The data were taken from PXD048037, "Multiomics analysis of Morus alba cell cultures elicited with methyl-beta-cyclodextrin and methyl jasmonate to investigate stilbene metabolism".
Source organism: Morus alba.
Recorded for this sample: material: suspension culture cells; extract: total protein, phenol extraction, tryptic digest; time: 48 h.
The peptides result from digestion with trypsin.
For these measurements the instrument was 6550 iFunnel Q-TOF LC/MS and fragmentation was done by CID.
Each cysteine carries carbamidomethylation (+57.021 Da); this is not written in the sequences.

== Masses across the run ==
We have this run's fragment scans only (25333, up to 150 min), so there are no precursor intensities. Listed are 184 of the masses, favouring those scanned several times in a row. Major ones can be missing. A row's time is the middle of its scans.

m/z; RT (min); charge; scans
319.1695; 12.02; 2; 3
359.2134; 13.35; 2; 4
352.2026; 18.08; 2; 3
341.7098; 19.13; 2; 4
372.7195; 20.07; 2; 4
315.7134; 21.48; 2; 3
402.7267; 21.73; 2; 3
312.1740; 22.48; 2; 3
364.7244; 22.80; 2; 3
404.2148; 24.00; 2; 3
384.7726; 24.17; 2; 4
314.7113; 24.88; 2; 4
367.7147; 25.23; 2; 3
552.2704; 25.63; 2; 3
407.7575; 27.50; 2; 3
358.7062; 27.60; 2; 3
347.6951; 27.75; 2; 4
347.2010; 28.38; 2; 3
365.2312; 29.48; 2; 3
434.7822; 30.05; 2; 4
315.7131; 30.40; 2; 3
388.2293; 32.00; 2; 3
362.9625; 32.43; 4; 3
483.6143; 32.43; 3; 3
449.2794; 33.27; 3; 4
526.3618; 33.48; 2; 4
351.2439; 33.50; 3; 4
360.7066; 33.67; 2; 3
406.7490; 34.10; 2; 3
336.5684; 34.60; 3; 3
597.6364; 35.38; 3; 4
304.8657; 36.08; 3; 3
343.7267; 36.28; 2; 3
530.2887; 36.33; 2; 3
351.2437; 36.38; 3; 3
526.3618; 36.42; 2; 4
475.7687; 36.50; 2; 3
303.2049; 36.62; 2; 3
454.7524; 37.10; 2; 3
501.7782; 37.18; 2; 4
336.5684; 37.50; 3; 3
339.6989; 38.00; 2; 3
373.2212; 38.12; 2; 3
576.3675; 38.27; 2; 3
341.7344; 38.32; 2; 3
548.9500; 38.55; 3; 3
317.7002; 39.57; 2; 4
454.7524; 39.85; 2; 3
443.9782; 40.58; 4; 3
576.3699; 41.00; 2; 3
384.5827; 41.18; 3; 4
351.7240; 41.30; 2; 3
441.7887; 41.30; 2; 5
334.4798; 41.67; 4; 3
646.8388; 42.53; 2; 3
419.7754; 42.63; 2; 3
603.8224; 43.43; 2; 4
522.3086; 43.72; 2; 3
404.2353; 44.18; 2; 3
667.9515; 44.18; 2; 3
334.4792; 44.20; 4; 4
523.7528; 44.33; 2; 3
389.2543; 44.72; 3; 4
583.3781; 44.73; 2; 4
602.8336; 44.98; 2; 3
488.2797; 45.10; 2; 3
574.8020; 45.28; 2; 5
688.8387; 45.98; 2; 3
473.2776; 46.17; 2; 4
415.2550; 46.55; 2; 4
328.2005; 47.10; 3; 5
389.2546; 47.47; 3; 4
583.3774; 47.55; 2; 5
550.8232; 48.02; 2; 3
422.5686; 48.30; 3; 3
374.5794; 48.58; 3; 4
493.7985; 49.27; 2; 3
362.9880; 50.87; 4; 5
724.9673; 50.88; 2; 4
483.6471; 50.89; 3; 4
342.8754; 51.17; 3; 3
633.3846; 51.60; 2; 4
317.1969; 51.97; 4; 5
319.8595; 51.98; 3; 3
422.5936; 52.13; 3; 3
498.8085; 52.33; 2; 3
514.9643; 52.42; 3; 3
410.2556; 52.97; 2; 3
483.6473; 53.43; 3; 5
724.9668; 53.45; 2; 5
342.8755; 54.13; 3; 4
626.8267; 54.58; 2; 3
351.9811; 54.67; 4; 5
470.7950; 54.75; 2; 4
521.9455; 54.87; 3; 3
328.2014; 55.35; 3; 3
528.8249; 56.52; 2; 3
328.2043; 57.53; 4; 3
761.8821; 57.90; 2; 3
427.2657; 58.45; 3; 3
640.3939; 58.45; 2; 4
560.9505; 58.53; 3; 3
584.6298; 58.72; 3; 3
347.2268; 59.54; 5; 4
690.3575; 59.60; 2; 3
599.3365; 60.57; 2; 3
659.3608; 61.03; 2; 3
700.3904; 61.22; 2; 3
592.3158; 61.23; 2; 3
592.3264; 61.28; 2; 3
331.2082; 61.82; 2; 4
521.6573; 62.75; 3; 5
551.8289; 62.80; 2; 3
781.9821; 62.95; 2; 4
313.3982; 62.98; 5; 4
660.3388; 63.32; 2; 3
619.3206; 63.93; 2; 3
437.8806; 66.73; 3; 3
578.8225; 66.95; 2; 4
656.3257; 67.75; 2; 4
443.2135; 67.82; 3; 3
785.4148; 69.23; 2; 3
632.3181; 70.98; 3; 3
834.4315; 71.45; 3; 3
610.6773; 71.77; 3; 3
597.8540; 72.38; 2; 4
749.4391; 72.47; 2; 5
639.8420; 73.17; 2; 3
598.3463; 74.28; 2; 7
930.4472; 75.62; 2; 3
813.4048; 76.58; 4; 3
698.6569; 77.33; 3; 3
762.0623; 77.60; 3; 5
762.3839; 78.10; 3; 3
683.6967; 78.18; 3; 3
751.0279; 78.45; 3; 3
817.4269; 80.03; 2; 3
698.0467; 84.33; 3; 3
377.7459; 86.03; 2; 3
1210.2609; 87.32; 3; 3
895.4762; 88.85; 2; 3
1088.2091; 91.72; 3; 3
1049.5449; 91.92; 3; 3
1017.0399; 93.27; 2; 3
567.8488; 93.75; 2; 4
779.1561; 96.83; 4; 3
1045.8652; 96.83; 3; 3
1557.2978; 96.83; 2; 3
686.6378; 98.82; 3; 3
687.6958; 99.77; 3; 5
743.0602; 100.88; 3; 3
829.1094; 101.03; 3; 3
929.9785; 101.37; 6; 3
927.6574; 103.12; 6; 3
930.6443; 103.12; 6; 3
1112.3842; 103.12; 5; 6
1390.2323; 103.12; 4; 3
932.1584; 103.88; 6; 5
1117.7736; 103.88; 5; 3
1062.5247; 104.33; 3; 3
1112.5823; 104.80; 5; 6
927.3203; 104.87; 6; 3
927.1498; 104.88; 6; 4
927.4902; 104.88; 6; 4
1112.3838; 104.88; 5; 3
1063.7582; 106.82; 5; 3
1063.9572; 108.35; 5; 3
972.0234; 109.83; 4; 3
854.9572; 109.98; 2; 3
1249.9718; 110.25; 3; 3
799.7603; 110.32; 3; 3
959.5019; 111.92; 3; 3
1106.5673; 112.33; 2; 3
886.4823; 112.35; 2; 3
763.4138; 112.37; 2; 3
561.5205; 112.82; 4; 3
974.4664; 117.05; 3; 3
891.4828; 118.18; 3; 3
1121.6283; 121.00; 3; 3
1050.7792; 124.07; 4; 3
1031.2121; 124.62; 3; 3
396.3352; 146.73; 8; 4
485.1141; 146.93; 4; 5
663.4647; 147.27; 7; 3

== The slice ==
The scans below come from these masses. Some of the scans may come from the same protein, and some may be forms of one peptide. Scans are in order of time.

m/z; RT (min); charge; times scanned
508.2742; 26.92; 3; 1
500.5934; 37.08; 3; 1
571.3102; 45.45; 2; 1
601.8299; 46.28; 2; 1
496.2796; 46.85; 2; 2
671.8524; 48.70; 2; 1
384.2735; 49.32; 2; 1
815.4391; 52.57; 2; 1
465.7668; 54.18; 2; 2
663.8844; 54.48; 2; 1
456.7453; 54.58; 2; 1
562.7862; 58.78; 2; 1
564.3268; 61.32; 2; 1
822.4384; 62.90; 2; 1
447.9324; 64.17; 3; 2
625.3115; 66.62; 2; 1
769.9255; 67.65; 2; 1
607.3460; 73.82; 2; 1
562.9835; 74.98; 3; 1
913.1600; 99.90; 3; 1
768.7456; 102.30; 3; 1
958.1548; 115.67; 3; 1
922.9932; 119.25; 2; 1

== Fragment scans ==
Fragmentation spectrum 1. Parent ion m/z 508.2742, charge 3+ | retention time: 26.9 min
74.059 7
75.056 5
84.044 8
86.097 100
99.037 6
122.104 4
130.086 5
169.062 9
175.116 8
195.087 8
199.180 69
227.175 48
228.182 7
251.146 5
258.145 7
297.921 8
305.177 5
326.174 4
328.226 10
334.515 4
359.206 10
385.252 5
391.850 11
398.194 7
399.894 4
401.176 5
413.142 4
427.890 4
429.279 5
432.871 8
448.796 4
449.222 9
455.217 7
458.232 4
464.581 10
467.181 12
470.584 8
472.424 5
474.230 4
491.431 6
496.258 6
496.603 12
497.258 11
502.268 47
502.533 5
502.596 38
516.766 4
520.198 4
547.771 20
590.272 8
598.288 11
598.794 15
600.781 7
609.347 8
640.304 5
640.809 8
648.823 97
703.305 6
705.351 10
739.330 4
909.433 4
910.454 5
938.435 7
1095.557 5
Matched peaks:
mz,ion
175.116,y1+
359.206,y3+
496.258,y4+
609.347,y5+
305.177,y5++
547.771,y10++
598.288,y11++
648.823,y12++
705.351,y13++
227.175,b2+
328.226,b3+
429.279,b4+
640.304,y12-NH3++
199.180,a2+
502.268,precursor-H2O+++
502.596,precursor-NH3+++
401.176,int(TGQN)
74.059,immonium T
84.044,immonium E-H2O
86.097,immonium L/I
598.794,y11++ M+1
Shortlist:
  ILTTGQNGELHPSR [99%]
From: Phenylalanine ammonia-lyase (PAL1, A0A0M4KXK5, Morus alba)

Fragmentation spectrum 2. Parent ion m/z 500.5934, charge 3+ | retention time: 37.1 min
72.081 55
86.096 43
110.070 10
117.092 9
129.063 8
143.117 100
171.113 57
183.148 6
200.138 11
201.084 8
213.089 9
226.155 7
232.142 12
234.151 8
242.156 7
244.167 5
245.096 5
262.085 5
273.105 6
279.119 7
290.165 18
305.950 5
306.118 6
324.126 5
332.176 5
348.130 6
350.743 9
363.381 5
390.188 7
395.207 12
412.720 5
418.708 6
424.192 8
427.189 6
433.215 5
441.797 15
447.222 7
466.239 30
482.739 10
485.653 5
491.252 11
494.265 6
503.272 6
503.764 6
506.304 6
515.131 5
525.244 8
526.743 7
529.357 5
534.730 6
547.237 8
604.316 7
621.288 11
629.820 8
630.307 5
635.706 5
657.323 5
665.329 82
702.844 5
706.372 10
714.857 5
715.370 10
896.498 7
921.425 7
Matched peaks:
mz,ion
232.142,y2+
395.207,y3+
466.239,y4+
290.165,y5++
629.820,y11++
665.329,y12++
714.857,y13++
171.113,b2+
921.425,b9+
621.288,y11-NH3++
143.117,a2+
72.081,immonium V
86.096,immonium L/I
110.070,immonium H
Shortlist:
  AVAENHADLIAYGR [99%]
From: Putative 12-oxophytodienoate reductase 11 (L484_011643, W9RQG7, Morus notabilis)

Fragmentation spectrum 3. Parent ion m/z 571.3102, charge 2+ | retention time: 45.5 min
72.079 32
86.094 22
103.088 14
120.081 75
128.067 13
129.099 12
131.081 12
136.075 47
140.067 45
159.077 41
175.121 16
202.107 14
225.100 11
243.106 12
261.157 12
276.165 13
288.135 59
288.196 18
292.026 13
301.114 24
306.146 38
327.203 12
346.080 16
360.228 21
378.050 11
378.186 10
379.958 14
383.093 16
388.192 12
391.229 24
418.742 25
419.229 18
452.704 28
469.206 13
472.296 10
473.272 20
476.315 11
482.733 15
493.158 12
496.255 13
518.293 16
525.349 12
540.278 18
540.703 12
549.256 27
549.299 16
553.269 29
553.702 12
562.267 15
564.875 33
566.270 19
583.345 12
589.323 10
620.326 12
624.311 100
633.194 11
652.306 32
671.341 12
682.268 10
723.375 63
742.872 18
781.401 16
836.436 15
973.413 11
Matched peaks:
mz,ion
175.121,y1+
276.165,y2+
496.255,y4+
553.269,y5+
624.311,y6+
723.375,y7+
418.742,y8++
159.077,b2+
306.146,b3+
419.229,b4+
518.293,b5+
589.323,b6+
288.135,b3-H2O+
131.081,a2+
360.228,int(FIV)
72.079,immonium V
86.094,immonium L/I
120.081,immonium F
136.075,immonium Y
Shortlist:
  GTFIVAGGYTR [90%]
From: Putative 12-oxophytodienoate reductase 11 (L484_011643, W9RQG7, Morus notabilis)

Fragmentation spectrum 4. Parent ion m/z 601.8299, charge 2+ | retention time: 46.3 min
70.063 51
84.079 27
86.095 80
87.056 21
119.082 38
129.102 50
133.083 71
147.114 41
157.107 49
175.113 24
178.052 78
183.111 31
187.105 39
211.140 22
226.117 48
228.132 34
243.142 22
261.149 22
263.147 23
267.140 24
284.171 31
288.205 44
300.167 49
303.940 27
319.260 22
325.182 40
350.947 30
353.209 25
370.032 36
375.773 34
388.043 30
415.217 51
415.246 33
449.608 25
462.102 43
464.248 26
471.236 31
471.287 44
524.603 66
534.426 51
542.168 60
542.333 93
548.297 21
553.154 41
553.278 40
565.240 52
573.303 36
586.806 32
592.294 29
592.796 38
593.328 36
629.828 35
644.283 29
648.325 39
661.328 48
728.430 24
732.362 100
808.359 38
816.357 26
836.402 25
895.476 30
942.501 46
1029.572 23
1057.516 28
Matched peaks:
mz,ion
147.114,y1+
471.287,y4+
542.333,y5+
661.328,b5+
732.362,b6+
415.217,b7++
942.501,b8+
129.102,y1-H2O+
243.142,y2-H2O+
593.328,precursor-NH3++
70.063,immonium P
84.079,immonium K-NH3
86.095,immonium L/I
87.056,immonium N
Shortlist:
  RFELDAPLNK [99%]
From: Putative 12-oxophytodienoate reductase 11 (L484_011643, W9RQG7, Morus notabilis)

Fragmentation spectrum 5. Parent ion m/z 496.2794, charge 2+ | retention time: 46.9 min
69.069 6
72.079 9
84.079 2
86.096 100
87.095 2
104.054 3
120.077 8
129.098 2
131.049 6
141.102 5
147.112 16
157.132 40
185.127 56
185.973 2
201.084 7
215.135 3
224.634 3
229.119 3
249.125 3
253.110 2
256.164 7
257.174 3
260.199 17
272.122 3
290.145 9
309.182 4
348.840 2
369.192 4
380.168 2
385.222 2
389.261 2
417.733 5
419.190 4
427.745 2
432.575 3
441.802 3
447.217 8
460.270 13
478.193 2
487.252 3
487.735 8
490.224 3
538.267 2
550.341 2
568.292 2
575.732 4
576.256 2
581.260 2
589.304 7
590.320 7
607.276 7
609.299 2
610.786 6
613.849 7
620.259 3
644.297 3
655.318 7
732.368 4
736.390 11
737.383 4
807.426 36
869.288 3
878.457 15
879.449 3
Matched peaks:
mz,ion
147.112,y1+
260.199,y2+
460.270,y4+
736.390,y6+
807.426,y7+
878.457,y8+
185.127,b2+
256.164,b3+
732.368,b7+
385.222,b4-H2O+
157.132,a2+
201.084,int(EA)
419.190,int(AAFE)
84.079,immonium K-NH3
86.096,immonium L/I
Shortlist:
  IAAFEAEIK [98%]
From: Phenylalanine ammonia-lyase (PAL1, A0A0M4KXK5, Morus alba)

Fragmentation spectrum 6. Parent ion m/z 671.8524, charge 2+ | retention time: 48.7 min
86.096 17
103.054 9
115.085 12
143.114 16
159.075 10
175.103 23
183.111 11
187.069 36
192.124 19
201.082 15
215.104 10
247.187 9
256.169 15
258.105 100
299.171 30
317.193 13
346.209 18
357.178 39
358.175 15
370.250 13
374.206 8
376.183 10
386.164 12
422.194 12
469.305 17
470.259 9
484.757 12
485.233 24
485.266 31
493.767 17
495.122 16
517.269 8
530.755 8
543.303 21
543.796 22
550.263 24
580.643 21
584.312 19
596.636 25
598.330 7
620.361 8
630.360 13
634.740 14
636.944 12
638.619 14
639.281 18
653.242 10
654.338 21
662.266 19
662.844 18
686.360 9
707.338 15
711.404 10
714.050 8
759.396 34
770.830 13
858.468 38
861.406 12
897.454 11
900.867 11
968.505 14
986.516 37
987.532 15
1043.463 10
Matched peaks:
mz,ion
317.193,y3+
517.269,y5+
630.360,y6+
759.396,y7+
858.468,y8+
986.516,y9+
493.767,y9++
543.303,y10++
187.069,b2+
258.105,b3+
357.178,b4+
485.233,b5+
584.312,b6+
897.454,b9+
968.505,y9-H2O+
484.757,y9-H2O++
159.075,a2+
662.844,precursor-H2O++
299.171,int(AVQ)
470.259,int(QVEL)
86.096,immonium L/I
Shortlist:
  DAAVQVELAEAAR [99%]
From: Phenylalanine ammonia-lyase (PAL1, A0A0M4KXK5, Morus alba)

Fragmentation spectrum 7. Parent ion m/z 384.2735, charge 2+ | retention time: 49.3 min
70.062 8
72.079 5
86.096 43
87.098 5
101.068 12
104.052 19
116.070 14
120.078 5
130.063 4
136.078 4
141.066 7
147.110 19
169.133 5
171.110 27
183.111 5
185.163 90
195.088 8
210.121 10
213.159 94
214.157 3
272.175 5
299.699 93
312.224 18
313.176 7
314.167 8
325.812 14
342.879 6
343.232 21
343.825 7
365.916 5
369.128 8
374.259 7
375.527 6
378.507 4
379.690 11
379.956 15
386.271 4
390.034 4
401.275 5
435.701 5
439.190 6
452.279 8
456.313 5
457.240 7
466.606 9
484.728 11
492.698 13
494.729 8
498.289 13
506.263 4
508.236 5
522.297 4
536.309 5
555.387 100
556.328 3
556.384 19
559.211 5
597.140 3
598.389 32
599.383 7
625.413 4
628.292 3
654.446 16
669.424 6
Matched peaks:
mz,ion
147.110,y1+
343.232,y3+
456.313,y4+
555.387,y5+
654.446,y6+
213.159,b2+
312.224,b3+
185.163,a2+
70.062,immonium P
72.079,immonium V
86.096,immonium L/I
87.098,immonium L/I M+1
Shortlist:
  LVVIPVK [95%]
From: glycine--tRNA ligase (L484_013137, W9RM55, Morus notabilis)

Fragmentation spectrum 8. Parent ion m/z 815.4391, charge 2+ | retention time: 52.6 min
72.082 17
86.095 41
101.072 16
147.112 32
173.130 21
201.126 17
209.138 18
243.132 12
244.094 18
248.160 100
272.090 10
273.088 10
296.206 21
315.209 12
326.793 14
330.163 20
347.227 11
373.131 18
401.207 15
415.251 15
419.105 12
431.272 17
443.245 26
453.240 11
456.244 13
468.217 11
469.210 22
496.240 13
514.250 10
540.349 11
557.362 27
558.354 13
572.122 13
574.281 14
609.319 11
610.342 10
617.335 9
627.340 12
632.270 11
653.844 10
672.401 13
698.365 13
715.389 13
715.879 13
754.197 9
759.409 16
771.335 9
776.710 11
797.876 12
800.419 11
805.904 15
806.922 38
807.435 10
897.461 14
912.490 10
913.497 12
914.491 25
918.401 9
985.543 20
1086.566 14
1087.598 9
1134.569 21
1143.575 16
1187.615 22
Matched peaks:
mz,ion
147.112,y1+
248.160,y2+
347.227,y3+
557.362,y5+
672.401,y6+
914.491,y8+
985.543,y9+
1086.566,y10+
1187.615,y11+
715.389,y13++
201.126,b2+
443.245,b4+
540.349,y5-NH3+
897.461,y8-NH3+
627.340,b6-H2O+
698.365,b7-H2O+
173.130,a2+
415.251,a4+
806.922,precursor-NH3++
243.132,int(IE)
244.094,int(QD)
330.163,int(SIE)
72.082,immonium V
86.095,immonium L/I
Shortlist:
  LSIETTANQDPLVTK [99%]
From: Superoxide dismutase (L484_010676, W9RZP5, Morus notabilis)

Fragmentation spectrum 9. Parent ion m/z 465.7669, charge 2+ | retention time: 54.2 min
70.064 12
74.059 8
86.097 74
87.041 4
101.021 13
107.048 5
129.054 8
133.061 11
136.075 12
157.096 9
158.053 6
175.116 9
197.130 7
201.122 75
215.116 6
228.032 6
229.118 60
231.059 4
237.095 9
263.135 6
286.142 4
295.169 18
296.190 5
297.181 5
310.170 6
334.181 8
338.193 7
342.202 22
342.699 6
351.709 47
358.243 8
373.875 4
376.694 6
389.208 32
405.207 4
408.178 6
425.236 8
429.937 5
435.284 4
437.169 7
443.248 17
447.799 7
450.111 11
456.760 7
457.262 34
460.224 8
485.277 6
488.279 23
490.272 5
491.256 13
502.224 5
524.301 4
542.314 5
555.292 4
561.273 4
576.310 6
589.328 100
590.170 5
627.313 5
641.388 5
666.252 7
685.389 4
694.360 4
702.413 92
Matched peaks:
mz,ion
175.116,y1+
389.208,y3+
488.279,y4+
589.328,y5+
295.169,y5++
702.413,y6+
351.709,y6++
229.118,b2+
342.202,b3+
443.248,b4+
542.314,b5+
641.388,b6+
685.389,y6-NH3+
425.236,b4-H2O+
524.301,b5-H2O+
201.122,a2+
456.760,precursor-H2O++
457.262,precursor-NH3++
74.059,immonium T
86.097,immonium L/I
Shortlist:
  DLLTVVDR [99%]
From: Phenylalanine ammonia-lyase (PAL1, A0A0M4KXK5, Morus alba)

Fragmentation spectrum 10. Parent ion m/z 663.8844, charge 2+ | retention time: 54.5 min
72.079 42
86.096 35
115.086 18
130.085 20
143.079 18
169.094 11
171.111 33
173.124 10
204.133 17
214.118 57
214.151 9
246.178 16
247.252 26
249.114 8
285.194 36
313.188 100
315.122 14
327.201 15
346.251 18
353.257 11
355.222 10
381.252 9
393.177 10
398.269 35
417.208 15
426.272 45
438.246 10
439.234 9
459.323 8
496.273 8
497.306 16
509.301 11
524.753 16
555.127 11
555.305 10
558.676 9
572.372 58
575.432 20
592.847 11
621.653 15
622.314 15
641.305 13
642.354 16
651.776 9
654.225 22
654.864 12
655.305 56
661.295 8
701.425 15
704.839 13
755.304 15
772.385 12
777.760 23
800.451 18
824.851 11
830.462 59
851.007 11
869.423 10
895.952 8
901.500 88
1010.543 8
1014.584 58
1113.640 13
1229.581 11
Matched peaks:
mz,ion
246.178,y2+
572.372,y6+
701.425,y7+
830.462,y8+
901.500,y9+
1014.584,y10+
1113.640,y11+
592.847,y12++
143.079,b2+
214.118,b3+
313.188,b4+
426.272,b5+
497.306,b6+
869.423,b10+
130.085,y1-NH3+
115.086,a2+
171.111,int(AV)
327.201,int(GGLV)
72.079,immonium V
86.096,immonium L/I
Shortlist:
  AAAVLAEEGGLVVK [99%]
From: La-like protein (L484_007270, W9RMR2, Morus notabilis)

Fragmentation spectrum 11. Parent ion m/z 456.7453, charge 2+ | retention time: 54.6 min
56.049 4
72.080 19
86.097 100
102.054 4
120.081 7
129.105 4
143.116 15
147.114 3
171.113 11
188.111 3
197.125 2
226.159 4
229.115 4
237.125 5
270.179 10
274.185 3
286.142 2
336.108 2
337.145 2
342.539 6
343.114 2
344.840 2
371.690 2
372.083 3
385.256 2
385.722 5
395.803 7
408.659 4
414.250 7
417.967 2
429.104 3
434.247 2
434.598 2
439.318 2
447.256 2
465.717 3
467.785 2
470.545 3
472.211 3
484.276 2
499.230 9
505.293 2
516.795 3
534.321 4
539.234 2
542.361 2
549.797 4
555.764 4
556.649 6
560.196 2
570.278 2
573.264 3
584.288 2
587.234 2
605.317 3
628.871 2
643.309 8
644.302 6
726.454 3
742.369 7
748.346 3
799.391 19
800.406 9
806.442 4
Matched peaks:
mz,ion
147.114,y1+
643.309,y5+
742.369,y6+
371.690,y6++
799.391,y7+
171.113,b2+
270.179,b3+
143.116,a2+
72.080,immonium V
86.097,immonium L/I
120.081,immonium F
Shortlist:
  IGVADYFK [75%]
From: Protein SRG1 (L484_015629, W9QY27, Morus notabilis), if the peptide is right

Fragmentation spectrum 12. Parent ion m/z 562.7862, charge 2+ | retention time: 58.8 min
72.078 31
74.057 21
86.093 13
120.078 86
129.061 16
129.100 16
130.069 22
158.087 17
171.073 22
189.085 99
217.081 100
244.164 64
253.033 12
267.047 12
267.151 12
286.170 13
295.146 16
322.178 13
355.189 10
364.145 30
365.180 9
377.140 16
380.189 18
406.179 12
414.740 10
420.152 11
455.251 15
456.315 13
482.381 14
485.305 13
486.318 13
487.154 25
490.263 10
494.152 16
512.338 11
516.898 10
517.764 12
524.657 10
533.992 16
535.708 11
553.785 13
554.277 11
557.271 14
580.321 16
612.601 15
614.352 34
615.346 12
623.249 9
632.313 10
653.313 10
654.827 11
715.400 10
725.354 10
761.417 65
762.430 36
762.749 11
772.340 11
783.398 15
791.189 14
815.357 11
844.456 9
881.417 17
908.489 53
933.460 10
Matched peaks:
mz,ion
244.164,y2+
485.305,y4+
614.352,y5+
761.417,y6+
908.489,y7+
217.081,b2+
364.145,b3+
881.417,b7+
189.085,a2+
553.785,precursor-H2O++
554.277,precursor-NH3++
120.078,immonium F
Shortlist:
  TDFFELQPK [99%]
From: Phenylalanine ammonia-lyase (PAL1, A0A0M4KXK5, Morus alba)

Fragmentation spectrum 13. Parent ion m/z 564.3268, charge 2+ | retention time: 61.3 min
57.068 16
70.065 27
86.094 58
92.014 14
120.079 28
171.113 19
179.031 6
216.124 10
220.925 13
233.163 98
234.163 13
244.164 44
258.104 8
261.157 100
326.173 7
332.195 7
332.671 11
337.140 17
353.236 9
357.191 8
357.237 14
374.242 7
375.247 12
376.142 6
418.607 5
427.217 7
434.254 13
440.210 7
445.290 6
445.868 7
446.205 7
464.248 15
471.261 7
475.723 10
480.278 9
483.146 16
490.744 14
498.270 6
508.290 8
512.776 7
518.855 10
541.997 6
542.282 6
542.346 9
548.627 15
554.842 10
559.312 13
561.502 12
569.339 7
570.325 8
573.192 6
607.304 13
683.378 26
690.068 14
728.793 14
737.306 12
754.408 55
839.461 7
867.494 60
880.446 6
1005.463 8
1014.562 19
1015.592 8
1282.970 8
Matched peaks:
mz,ion
244.164,y2+
569.339,y5+
683.378,y6+
754.408,y7+
867.494,y8+
434.254,y8++
1014.562,y9+
261.157,b2+
374.242,b3+
445.290,b4+
233.163,a2+
326.173,int(PDL)
332.195,int(FLA)
70.065,immonium P
86.094,immonium L/I
120.079,immonium F
Shortlist:
  LFLANPDLPK [99%]
From: Putative 12-oxophytodienoate reductase 11 (L484_011643, W9RQG7, Morus notabilis)

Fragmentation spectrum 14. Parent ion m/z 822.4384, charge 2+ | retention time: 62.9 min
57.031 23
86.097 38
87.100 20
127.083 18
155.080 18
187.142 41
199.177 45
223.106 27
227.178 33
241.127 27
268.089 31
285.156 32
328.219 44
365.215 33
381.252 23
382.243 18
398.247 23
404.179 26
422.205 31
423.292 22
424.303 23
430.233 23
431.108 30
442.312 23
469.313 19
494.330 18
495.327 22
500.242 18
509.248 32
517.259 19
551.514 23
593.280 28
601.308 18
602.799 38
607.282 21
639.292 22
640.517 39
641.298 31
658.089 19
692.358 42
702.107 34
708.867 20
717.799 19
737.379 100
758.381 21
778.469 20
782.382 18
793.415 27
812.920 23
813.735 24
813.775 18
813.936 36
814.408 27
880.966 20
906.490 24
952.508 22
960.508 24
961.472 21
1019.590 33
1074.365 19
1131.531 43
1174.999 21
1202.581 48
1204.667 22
Matched peaks:
mz,ion
365.215,y3+
692.358,y6+
793.415,y7+
906.490,y8+
1019.590,y9+
708.867,y13++
737.379,y14++
952.508,b10+
422.205,b5-NH3+
607.282,b7-H2O+
328.219,int(LLT)
86.097,immonium L/I
Shortlist:
  AVGPNGELLTPTEAFK [90%]
From: Phenylalanine ammonia-lyase (PAL1, A0A0M4KXK5, Morus alba)

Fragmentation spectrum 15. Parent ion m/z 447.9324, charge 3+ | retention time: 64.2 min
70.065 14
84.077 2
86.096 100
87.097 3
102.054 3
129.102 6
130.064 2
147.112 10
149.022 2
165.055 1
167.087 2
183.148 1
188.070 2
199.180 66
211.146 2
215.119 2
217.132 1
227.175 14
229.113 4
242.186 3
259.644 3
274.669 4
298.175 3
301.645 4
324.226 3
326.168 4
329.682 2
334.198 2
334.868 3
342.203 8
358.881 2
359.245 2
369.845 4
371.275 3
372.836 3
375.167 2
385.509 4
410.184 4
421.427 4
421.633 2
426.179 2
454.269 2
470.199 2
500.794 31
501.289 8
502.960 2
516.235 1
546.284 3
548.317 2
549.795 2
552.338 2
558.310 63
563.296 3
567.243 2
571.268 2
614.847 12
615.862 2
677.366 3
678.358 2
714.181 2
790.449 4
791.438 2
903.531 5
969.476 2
Matched peaks:
mz,ion
147.112,y1+
548.317,y4+
274.669,y4++
677.366,y5+
790.449,y6+
903.531,y7+
500.794,y8++
334.198,y8+++
558.310,y9++
614.847,y10++
227.175,b2+
342.203,b3+
552.338,b5+
129.102,y1-H2O+
549.795,y9-NH3++
199.180,a2+
183.148,int(PI-CO)
211.146,int(PI)
242.186,int(LK)
324.226,int(PIL)
326.168,int(IDP)
70.065,immonium P
86.096,immonium L/I
102.054,immonium E
Shortlist:
  LIDPILECLKK [99%]
From: Phenylalanine ammonia-lyase (PAL1, A0A0M4KXK5, Morus alba)

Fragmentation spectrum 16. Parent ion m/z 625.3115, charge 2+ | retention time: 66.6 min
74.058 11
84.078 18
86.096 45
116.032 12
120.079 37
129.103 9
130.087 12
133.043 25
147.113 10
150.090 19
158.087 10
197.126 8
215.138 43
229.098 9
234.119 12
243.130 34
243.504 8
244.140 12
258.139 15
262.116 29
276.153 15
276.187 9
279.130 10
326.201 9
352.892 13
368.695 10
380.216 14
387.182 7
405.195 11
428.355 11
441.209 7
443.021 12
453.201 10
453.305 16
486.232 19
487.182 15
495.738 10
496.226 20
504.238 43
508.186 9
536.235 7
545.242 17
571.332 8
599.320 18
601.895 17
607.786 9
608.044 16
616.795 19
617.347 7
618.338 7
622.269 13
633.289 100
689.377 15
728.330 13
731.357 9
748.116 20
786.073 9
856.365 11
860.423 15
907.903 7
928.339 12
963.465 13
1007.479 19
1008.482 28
Matched peaks:
mz,ion
147.113,y1+
276.153,y2+
405.195,y3+
536.235,y4+
633.289,y5+
860.423,y7+
1007.479,y8+
243.130,b2+
504.238,b4+
129.103,y1-H2O+
130.087,y1-NH3+
258.139,y2-H2O+
387.182,y3-H2O+
495.738,y8-NH3++
486.232,b4-H2O+
599.320,b5-H2O+
215.138,a2+
616.795,precursor-NH3++
229.098,int(PM)
262.116,int(FN)
487.182,int(PMEE)
86.096,immonium L/I
120.079,immonium F
Shortlist:
  ELFNLPMEEK [99%]
From: Protein SRG1 (L484_015629, W9QY27, Morus notabilis)

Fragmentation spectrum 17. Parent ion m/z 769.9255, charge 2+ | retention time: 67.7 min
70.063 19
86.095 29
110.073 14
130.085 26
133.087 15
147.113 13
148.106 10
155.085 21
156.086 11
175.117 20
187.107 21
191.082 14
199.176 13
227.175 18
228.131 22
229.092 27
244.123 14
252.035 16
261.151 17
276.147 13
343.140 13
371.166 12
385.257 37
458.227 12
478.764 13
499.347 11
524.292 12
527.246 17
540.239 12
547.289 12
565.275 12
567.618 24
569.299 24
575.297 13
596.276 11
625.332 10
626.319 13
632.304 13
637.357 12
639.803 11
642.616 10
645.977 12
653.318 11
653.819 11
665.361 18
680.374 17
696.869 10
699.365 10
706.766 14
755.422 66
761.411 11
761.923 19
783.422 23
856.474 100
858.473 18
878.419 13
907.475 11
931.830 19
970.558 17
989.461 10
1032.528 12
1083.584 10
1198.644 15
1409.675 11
Matched peaks:
mz,ion
175.117,y1+
385.257,y3+
755.422,y6+
856.474,y7+
1083.584,y9+
227.175,b2+
569.299,b5+
783.422,b7+
665.361,b6-NH3+
199.176,a2+
70.063,immonium P
86.095,immonium L/I
Shortlist:
  LLNNNITPCLPLR with an M+1 precursor [35%]
  LLNN(deam)NITPCLPLR [30%]
  LLN(deam)NNITPCLPLR [20%]
Either deamidation, or the instrument picked a heavier isotope.
From: Phenylalanine ammonia-lyase (PAL1, A0A0M4KXK5, Morus alba)

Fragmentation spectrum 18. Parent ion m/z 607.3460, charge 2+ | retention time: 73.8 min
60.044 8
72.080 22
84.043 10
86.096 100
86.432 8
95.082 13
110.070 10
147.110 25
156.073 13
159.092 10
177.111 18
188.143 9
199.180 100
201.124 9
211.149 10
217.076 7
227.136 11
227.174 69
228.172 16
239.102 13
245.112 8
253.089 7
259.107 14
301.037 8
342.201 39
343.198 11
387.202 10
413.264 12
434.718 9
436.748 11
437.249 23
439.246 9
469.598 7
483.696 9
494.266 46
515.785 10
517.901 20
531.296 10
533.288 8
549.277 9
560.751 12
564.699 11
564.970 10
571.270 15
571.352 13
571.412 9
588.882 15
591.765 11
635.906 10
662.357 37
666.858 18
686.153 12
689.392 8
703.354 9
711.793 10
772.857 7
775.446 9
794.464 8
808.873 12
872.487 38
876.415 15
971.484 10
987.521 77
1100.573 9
Against scan 15, this peptide measures about 128.10 Da lighter. Recurring here: that scan's b2+, b3+ and y1+. Moved by the same mass, divided by the ion's charge: that scan's y5+ to 549.277 (y4+ here), y6+ to 662.357 (y5+ here), y7+ to 775.446 (y6+ here), y8++ to 436.748 (y7++ here), y9++ to 494.266 (y8++ here).
Matched peaks:
mz,ion
147.110,y1+
549.277,y4+
662.357,y5+
775.446,y6+
872.487,y7+
436.748,y7++
987.521,y8+
494.266,y8++
227.174,b2+
342.201,b3+
794.464,b7+
199.180,a2+
84.043,immonium E-H2O
86.096,immonium L/I
Shortlist:
  LIDPILECLK [99%]
From: Phenylalanine ammonia-lyase (PAL1, A0A0M4KXK5, Morus alba)

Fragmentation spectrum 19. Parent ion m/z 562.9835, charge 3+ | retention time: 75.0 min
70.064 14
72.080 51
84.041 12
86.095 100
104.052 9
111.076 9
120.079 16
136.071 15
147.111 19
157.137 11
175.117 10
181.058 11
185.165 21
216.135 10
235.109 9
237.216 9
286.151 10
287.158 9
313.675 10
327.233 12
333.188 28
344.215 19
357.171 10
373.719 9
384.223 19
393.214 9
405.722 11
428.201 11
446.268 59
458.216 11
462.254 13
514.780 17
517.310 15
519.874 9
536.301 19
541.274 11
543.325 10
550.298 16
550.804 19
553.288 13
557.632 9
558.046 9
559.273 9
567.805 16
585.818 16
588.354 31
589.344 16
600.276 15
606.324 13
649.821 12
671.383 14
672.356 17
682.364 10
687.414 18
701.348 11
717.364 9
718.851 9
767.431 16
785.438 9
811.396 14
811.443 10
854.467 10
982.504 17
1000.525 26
Matched peaks:
mz,ion
175.117,y1+
333.188,y3+
446.268,y4+
517.310,y5+
588.354,y6+
687.414,y7+
344.215,y7++
357.171,b4+
458.216,b5+
672.356,b7+
785.438,b8+
1000.525,b10+
553.288,b6-H2O+
767.431,b8-H2O+
854.467,b9-H2O+
982.504,b10-H2O+
72.080,immonium V
86.095,immonium L/I
Shortlist:
  LGGETLTISQVAAIASR [99%]
From: Phenylalanine ammonia-lyase (PAL1, A0A0M4KXK5, Morus alba)

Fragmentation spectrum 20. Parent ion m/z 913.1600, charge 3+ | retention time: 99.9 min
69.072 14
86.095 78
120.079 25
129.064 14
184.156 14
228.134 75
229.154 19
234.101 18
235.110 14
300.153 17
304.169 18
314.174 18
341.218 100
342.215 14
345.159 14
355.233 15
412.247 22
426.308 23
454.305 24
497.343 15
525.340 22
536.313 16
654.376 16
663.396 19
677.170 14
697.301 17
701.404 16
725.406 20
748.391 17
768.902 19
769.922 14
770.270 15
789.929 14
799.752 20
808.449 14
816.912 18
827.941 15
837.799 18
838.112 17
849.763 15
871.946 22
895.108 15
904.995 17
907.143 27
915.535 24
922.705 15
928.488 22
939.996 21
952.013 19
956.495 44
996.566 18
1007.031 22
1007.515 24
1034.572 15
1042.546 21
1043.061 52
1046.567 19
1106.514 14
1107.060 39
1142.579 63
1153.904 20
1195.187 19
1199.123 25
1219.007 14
Matched peaks:
mz,ion
701.404,y6+
1034.572,y9+
827.941,y15++
956.495,y18++
1007.031,y19++
1042.546,y20++
1107.060,y21++
1142.579,y22++
1199.123,y23++
228.134,b3+
341.218,b4+
454.305,b5+
525.340,b6+
654.376,b7+
725.406,b8+
996.566,b11+
808.449,b9-H2O+
426.308,a5+
497.343,a6+
907.143,precursor-H2O+++
86.095,immonium L/I
120.079,immonium F
Shortlist:
  GGLLIAEATGISDTSLGFPHVPGIWTK [90%]
From: Putative 12-oxophytodienoate reductase 11 (L484_011643, W9RQG7, Morus notabilis)

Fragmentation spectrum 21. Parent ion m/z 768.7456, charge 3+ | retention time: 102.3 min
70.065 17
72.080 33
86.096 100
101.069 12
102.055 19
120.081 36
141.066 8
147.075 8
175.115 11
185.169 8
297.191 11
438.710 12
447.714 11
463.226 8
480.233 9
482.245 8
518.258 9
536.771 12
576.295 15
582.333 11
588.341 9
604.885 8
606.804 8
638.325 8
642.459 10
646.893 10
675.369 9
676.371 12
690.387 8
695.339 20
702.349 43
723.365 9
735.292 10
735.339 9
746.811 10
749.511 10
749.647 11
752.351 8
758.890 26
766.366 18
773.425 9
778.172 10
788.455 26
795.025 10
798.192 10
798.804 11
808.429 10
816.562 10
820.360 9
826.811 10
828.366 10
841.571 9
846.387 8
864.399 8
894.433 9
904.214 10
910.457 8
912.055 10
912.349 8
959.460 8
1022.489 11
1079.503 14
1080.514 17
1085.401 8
Matched peaks:
mz,ion
695.339,y6+
766.366,y7+
894.433,y8+
447.714,y8++
1022.489,y10+
1079.503,y11+
702.349,y15++
758.890,y16++
808.429,y17++
463.226,b4+
576.295,b5+
788.455,b7+
438.710,y8-H2O++
70.065,immonium P
72.080,immonium V
86.096,immonium L/I
102.055,immonium E
120.081,immonium F
1080.514,y11+ M+1
Shortlist:
  LSFDLIVLPGGLGGAQAFANSEK [90%]
From: DJ-1/PfpI domain-containing protein (L484_018673, W9S9W0, Morus notabilis)

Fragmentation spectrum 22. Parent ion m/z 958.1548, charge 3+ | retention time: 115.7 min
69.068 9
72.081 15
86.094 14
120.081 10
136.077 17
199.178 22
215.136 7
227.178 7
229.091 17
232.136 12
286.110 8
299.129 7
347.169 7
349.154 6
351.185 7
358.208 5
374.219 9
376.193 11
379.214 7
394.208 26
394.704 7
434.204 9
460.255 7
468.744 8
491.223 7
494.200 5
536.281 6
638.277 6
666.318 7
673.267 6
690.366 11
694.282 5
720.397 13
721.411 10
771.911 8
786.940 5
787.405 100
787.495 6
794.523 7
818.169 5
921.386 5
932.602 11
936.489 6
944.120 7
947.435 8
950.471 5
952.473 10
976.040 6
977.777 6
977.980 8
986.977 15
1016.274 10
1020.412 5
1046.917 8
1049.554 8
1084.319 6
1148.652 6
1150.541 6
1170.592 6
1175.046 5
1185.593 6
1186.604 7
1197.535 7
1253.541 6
Matched peaks:
mz,ion
232.136,y2+
376.193,y4+
690.366,y7+
787.405,y8+
394.208,y8++
536.281,y11++
1185.593,y12+
1150.541,y21++
227.178,b2+
720.397,b6+
936.489,b8+
1049.554,b9+
1148.652,b10+
666.318,y13-NH3++
199.178,a2+
952.473,precursor-NH3+++
229.091,int(NN)
347.169,int(FAQ)
434.204,int(AQFS)
460.255,int(IFAQ)
72.081,immonium V
86.094,immonium L/I
120.081,immonium F
136.077,immonium Y
1186.604,y12+ M+1
Shortlist:
  LIFAQFSELVNDFYNNGLPSNLSGGR [90%]
From: Phenylalanine ammonia-lyase (PAL1, A0A0M4KXK5, Morus alba)

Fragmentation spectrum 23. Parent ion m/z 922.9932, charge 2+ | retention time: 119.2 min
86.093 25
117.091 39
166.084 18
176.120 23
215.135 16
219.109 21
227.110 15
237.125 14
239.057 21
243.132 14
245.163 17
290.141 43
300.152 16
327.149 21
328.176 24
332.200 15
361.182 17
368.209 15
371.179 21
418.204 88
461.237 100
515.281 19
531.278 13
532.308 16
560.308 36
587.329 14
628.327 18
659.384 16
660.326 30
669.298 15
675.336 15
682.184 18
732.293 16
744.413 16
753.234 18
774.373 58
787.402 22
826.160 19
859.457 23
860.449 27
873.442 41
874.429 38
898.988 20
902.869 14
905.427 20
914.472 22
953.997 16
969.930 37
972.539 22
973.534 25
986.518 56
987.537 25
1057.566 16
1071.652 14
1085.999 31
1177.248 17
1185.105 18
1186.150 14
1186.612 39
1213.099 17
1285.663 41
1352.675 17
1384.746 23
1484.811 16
Matched peaks:
mz,ion
290.141,y2+
361.182,y3+
418.204,y4+
660.326,y6+
774.373,y7+
873.442,y8+
986.518,y9+
1057.566,y10+
1186.612,y11+
1285.663,y12+
1384.746,y13+
219.109,b2+
332.200,b3+
461.237,b4+
560.308,b5+
659.384,b6+
859.457,b8+
972.539,b9+
1484.811,b14+
914.472,precursor-NH3++
243.132,int(LE)
973.534,b9+ M+1
Shortlist:
  FALEVVEAIVNEIGADR [99%]
From: Putative 12-oxophytodienoate reductase 11 (L484_011643, W9RQG7, Morus notabilis)

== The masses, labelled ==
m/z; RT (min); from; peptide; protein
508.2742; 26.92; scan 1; ILTTGQNGELHPSR; PAL1
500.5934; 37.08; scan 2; AVAENHADLIAYGR; Putative 12-oxophytodienoate reductase 11 (W9RQG7)
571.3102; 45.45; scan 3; GTFIVAGGYTR; Putative 12-oxophytodienoate reductase 11 (W9RQG7)
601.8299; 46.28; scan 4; RFELDAPLNK; Putative 12-oxophytodienoate reductase 11 (W9RQG7)
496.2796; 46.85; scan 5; IAAFEAEIK; PAL1
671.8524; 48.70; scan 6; DAAVQVELAEAAR; PAL1
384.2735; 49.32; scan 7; LVVIPVK; glycine--tRNA ligase (W9RM55)
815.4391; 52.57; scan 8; LSIETTANQDPLVTK; Superoxide dismutase (W9RZP5)
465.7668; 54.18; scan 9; DLLTVVDR; PAL1
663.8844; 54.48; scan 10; AAAVLAEEGGLVVK; La-like protein (W9RMR2)
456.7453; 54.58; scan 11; IGVADYFK (uncertain); Protein SRG1 (W9QY27), if the peptide is right
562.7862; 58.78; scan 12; TDFFELQPK; PAL1
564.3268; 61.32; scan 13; LFLANPDLPK; Putative 12-oxophytodienoate reductase 11 (W9RQG7)
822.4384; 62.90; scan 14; AVGPNGELLTPTEAFK; PAL1
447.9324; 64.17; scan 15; LIDPILECLKK; PAL1
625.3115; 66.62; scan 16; ELFNLPMEEK; Protein SRG1 (W9QY27)
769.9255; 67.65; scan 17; LLNNNITPCLPLR with an M+1 precursor (uncertain); PAL1
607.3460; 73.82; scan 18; LIDPILECLK; PAL1
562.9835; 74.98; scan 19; LGGETLTISQVAAIASR; PAL1
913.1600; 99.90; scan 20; GGLLIAEATGISDTSLGFPHVPGIWTK; Putative 12-oxophytodienoate reductase 11 (W9RQG7)
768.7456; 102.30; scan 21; LSFDLIVLPGGLGGAQAFANSEK; DJ-1/PfpI domain-containing protein (W9S9W0)
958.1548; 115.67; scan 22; LIFAQFSELVNDFYNNGLPSNLSGGR; PAL1
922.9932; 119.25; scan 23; FALEVVEAIVNEIGADR; Putative 12-oxophytodienoate reductase 11 (W9RQG7)

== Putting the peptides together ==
- Scans 1, 5, 6, 9, 12, 14, 15, 17, 18, 19 and 22: 11 peptides of Phenylalanine ammonia-lyase (PAL1, A0A0M4KXK5, Morus alba). These scans cover residues 64-93, 191-203, 230-245, 251-259, 428-453, 553-566, 571-578, 625-633 and 703-713 of its 722 residues.
- Scans 2, 3, 4, 13, 20 and 23: 6 peptides of Putative 12-oxophytodienoate reductase 11 (L484_011643, W9RQG7, Morus notabilis). These scans cover residues 75-101, 233-249, 316-326 and 332-365 of its 390 residues.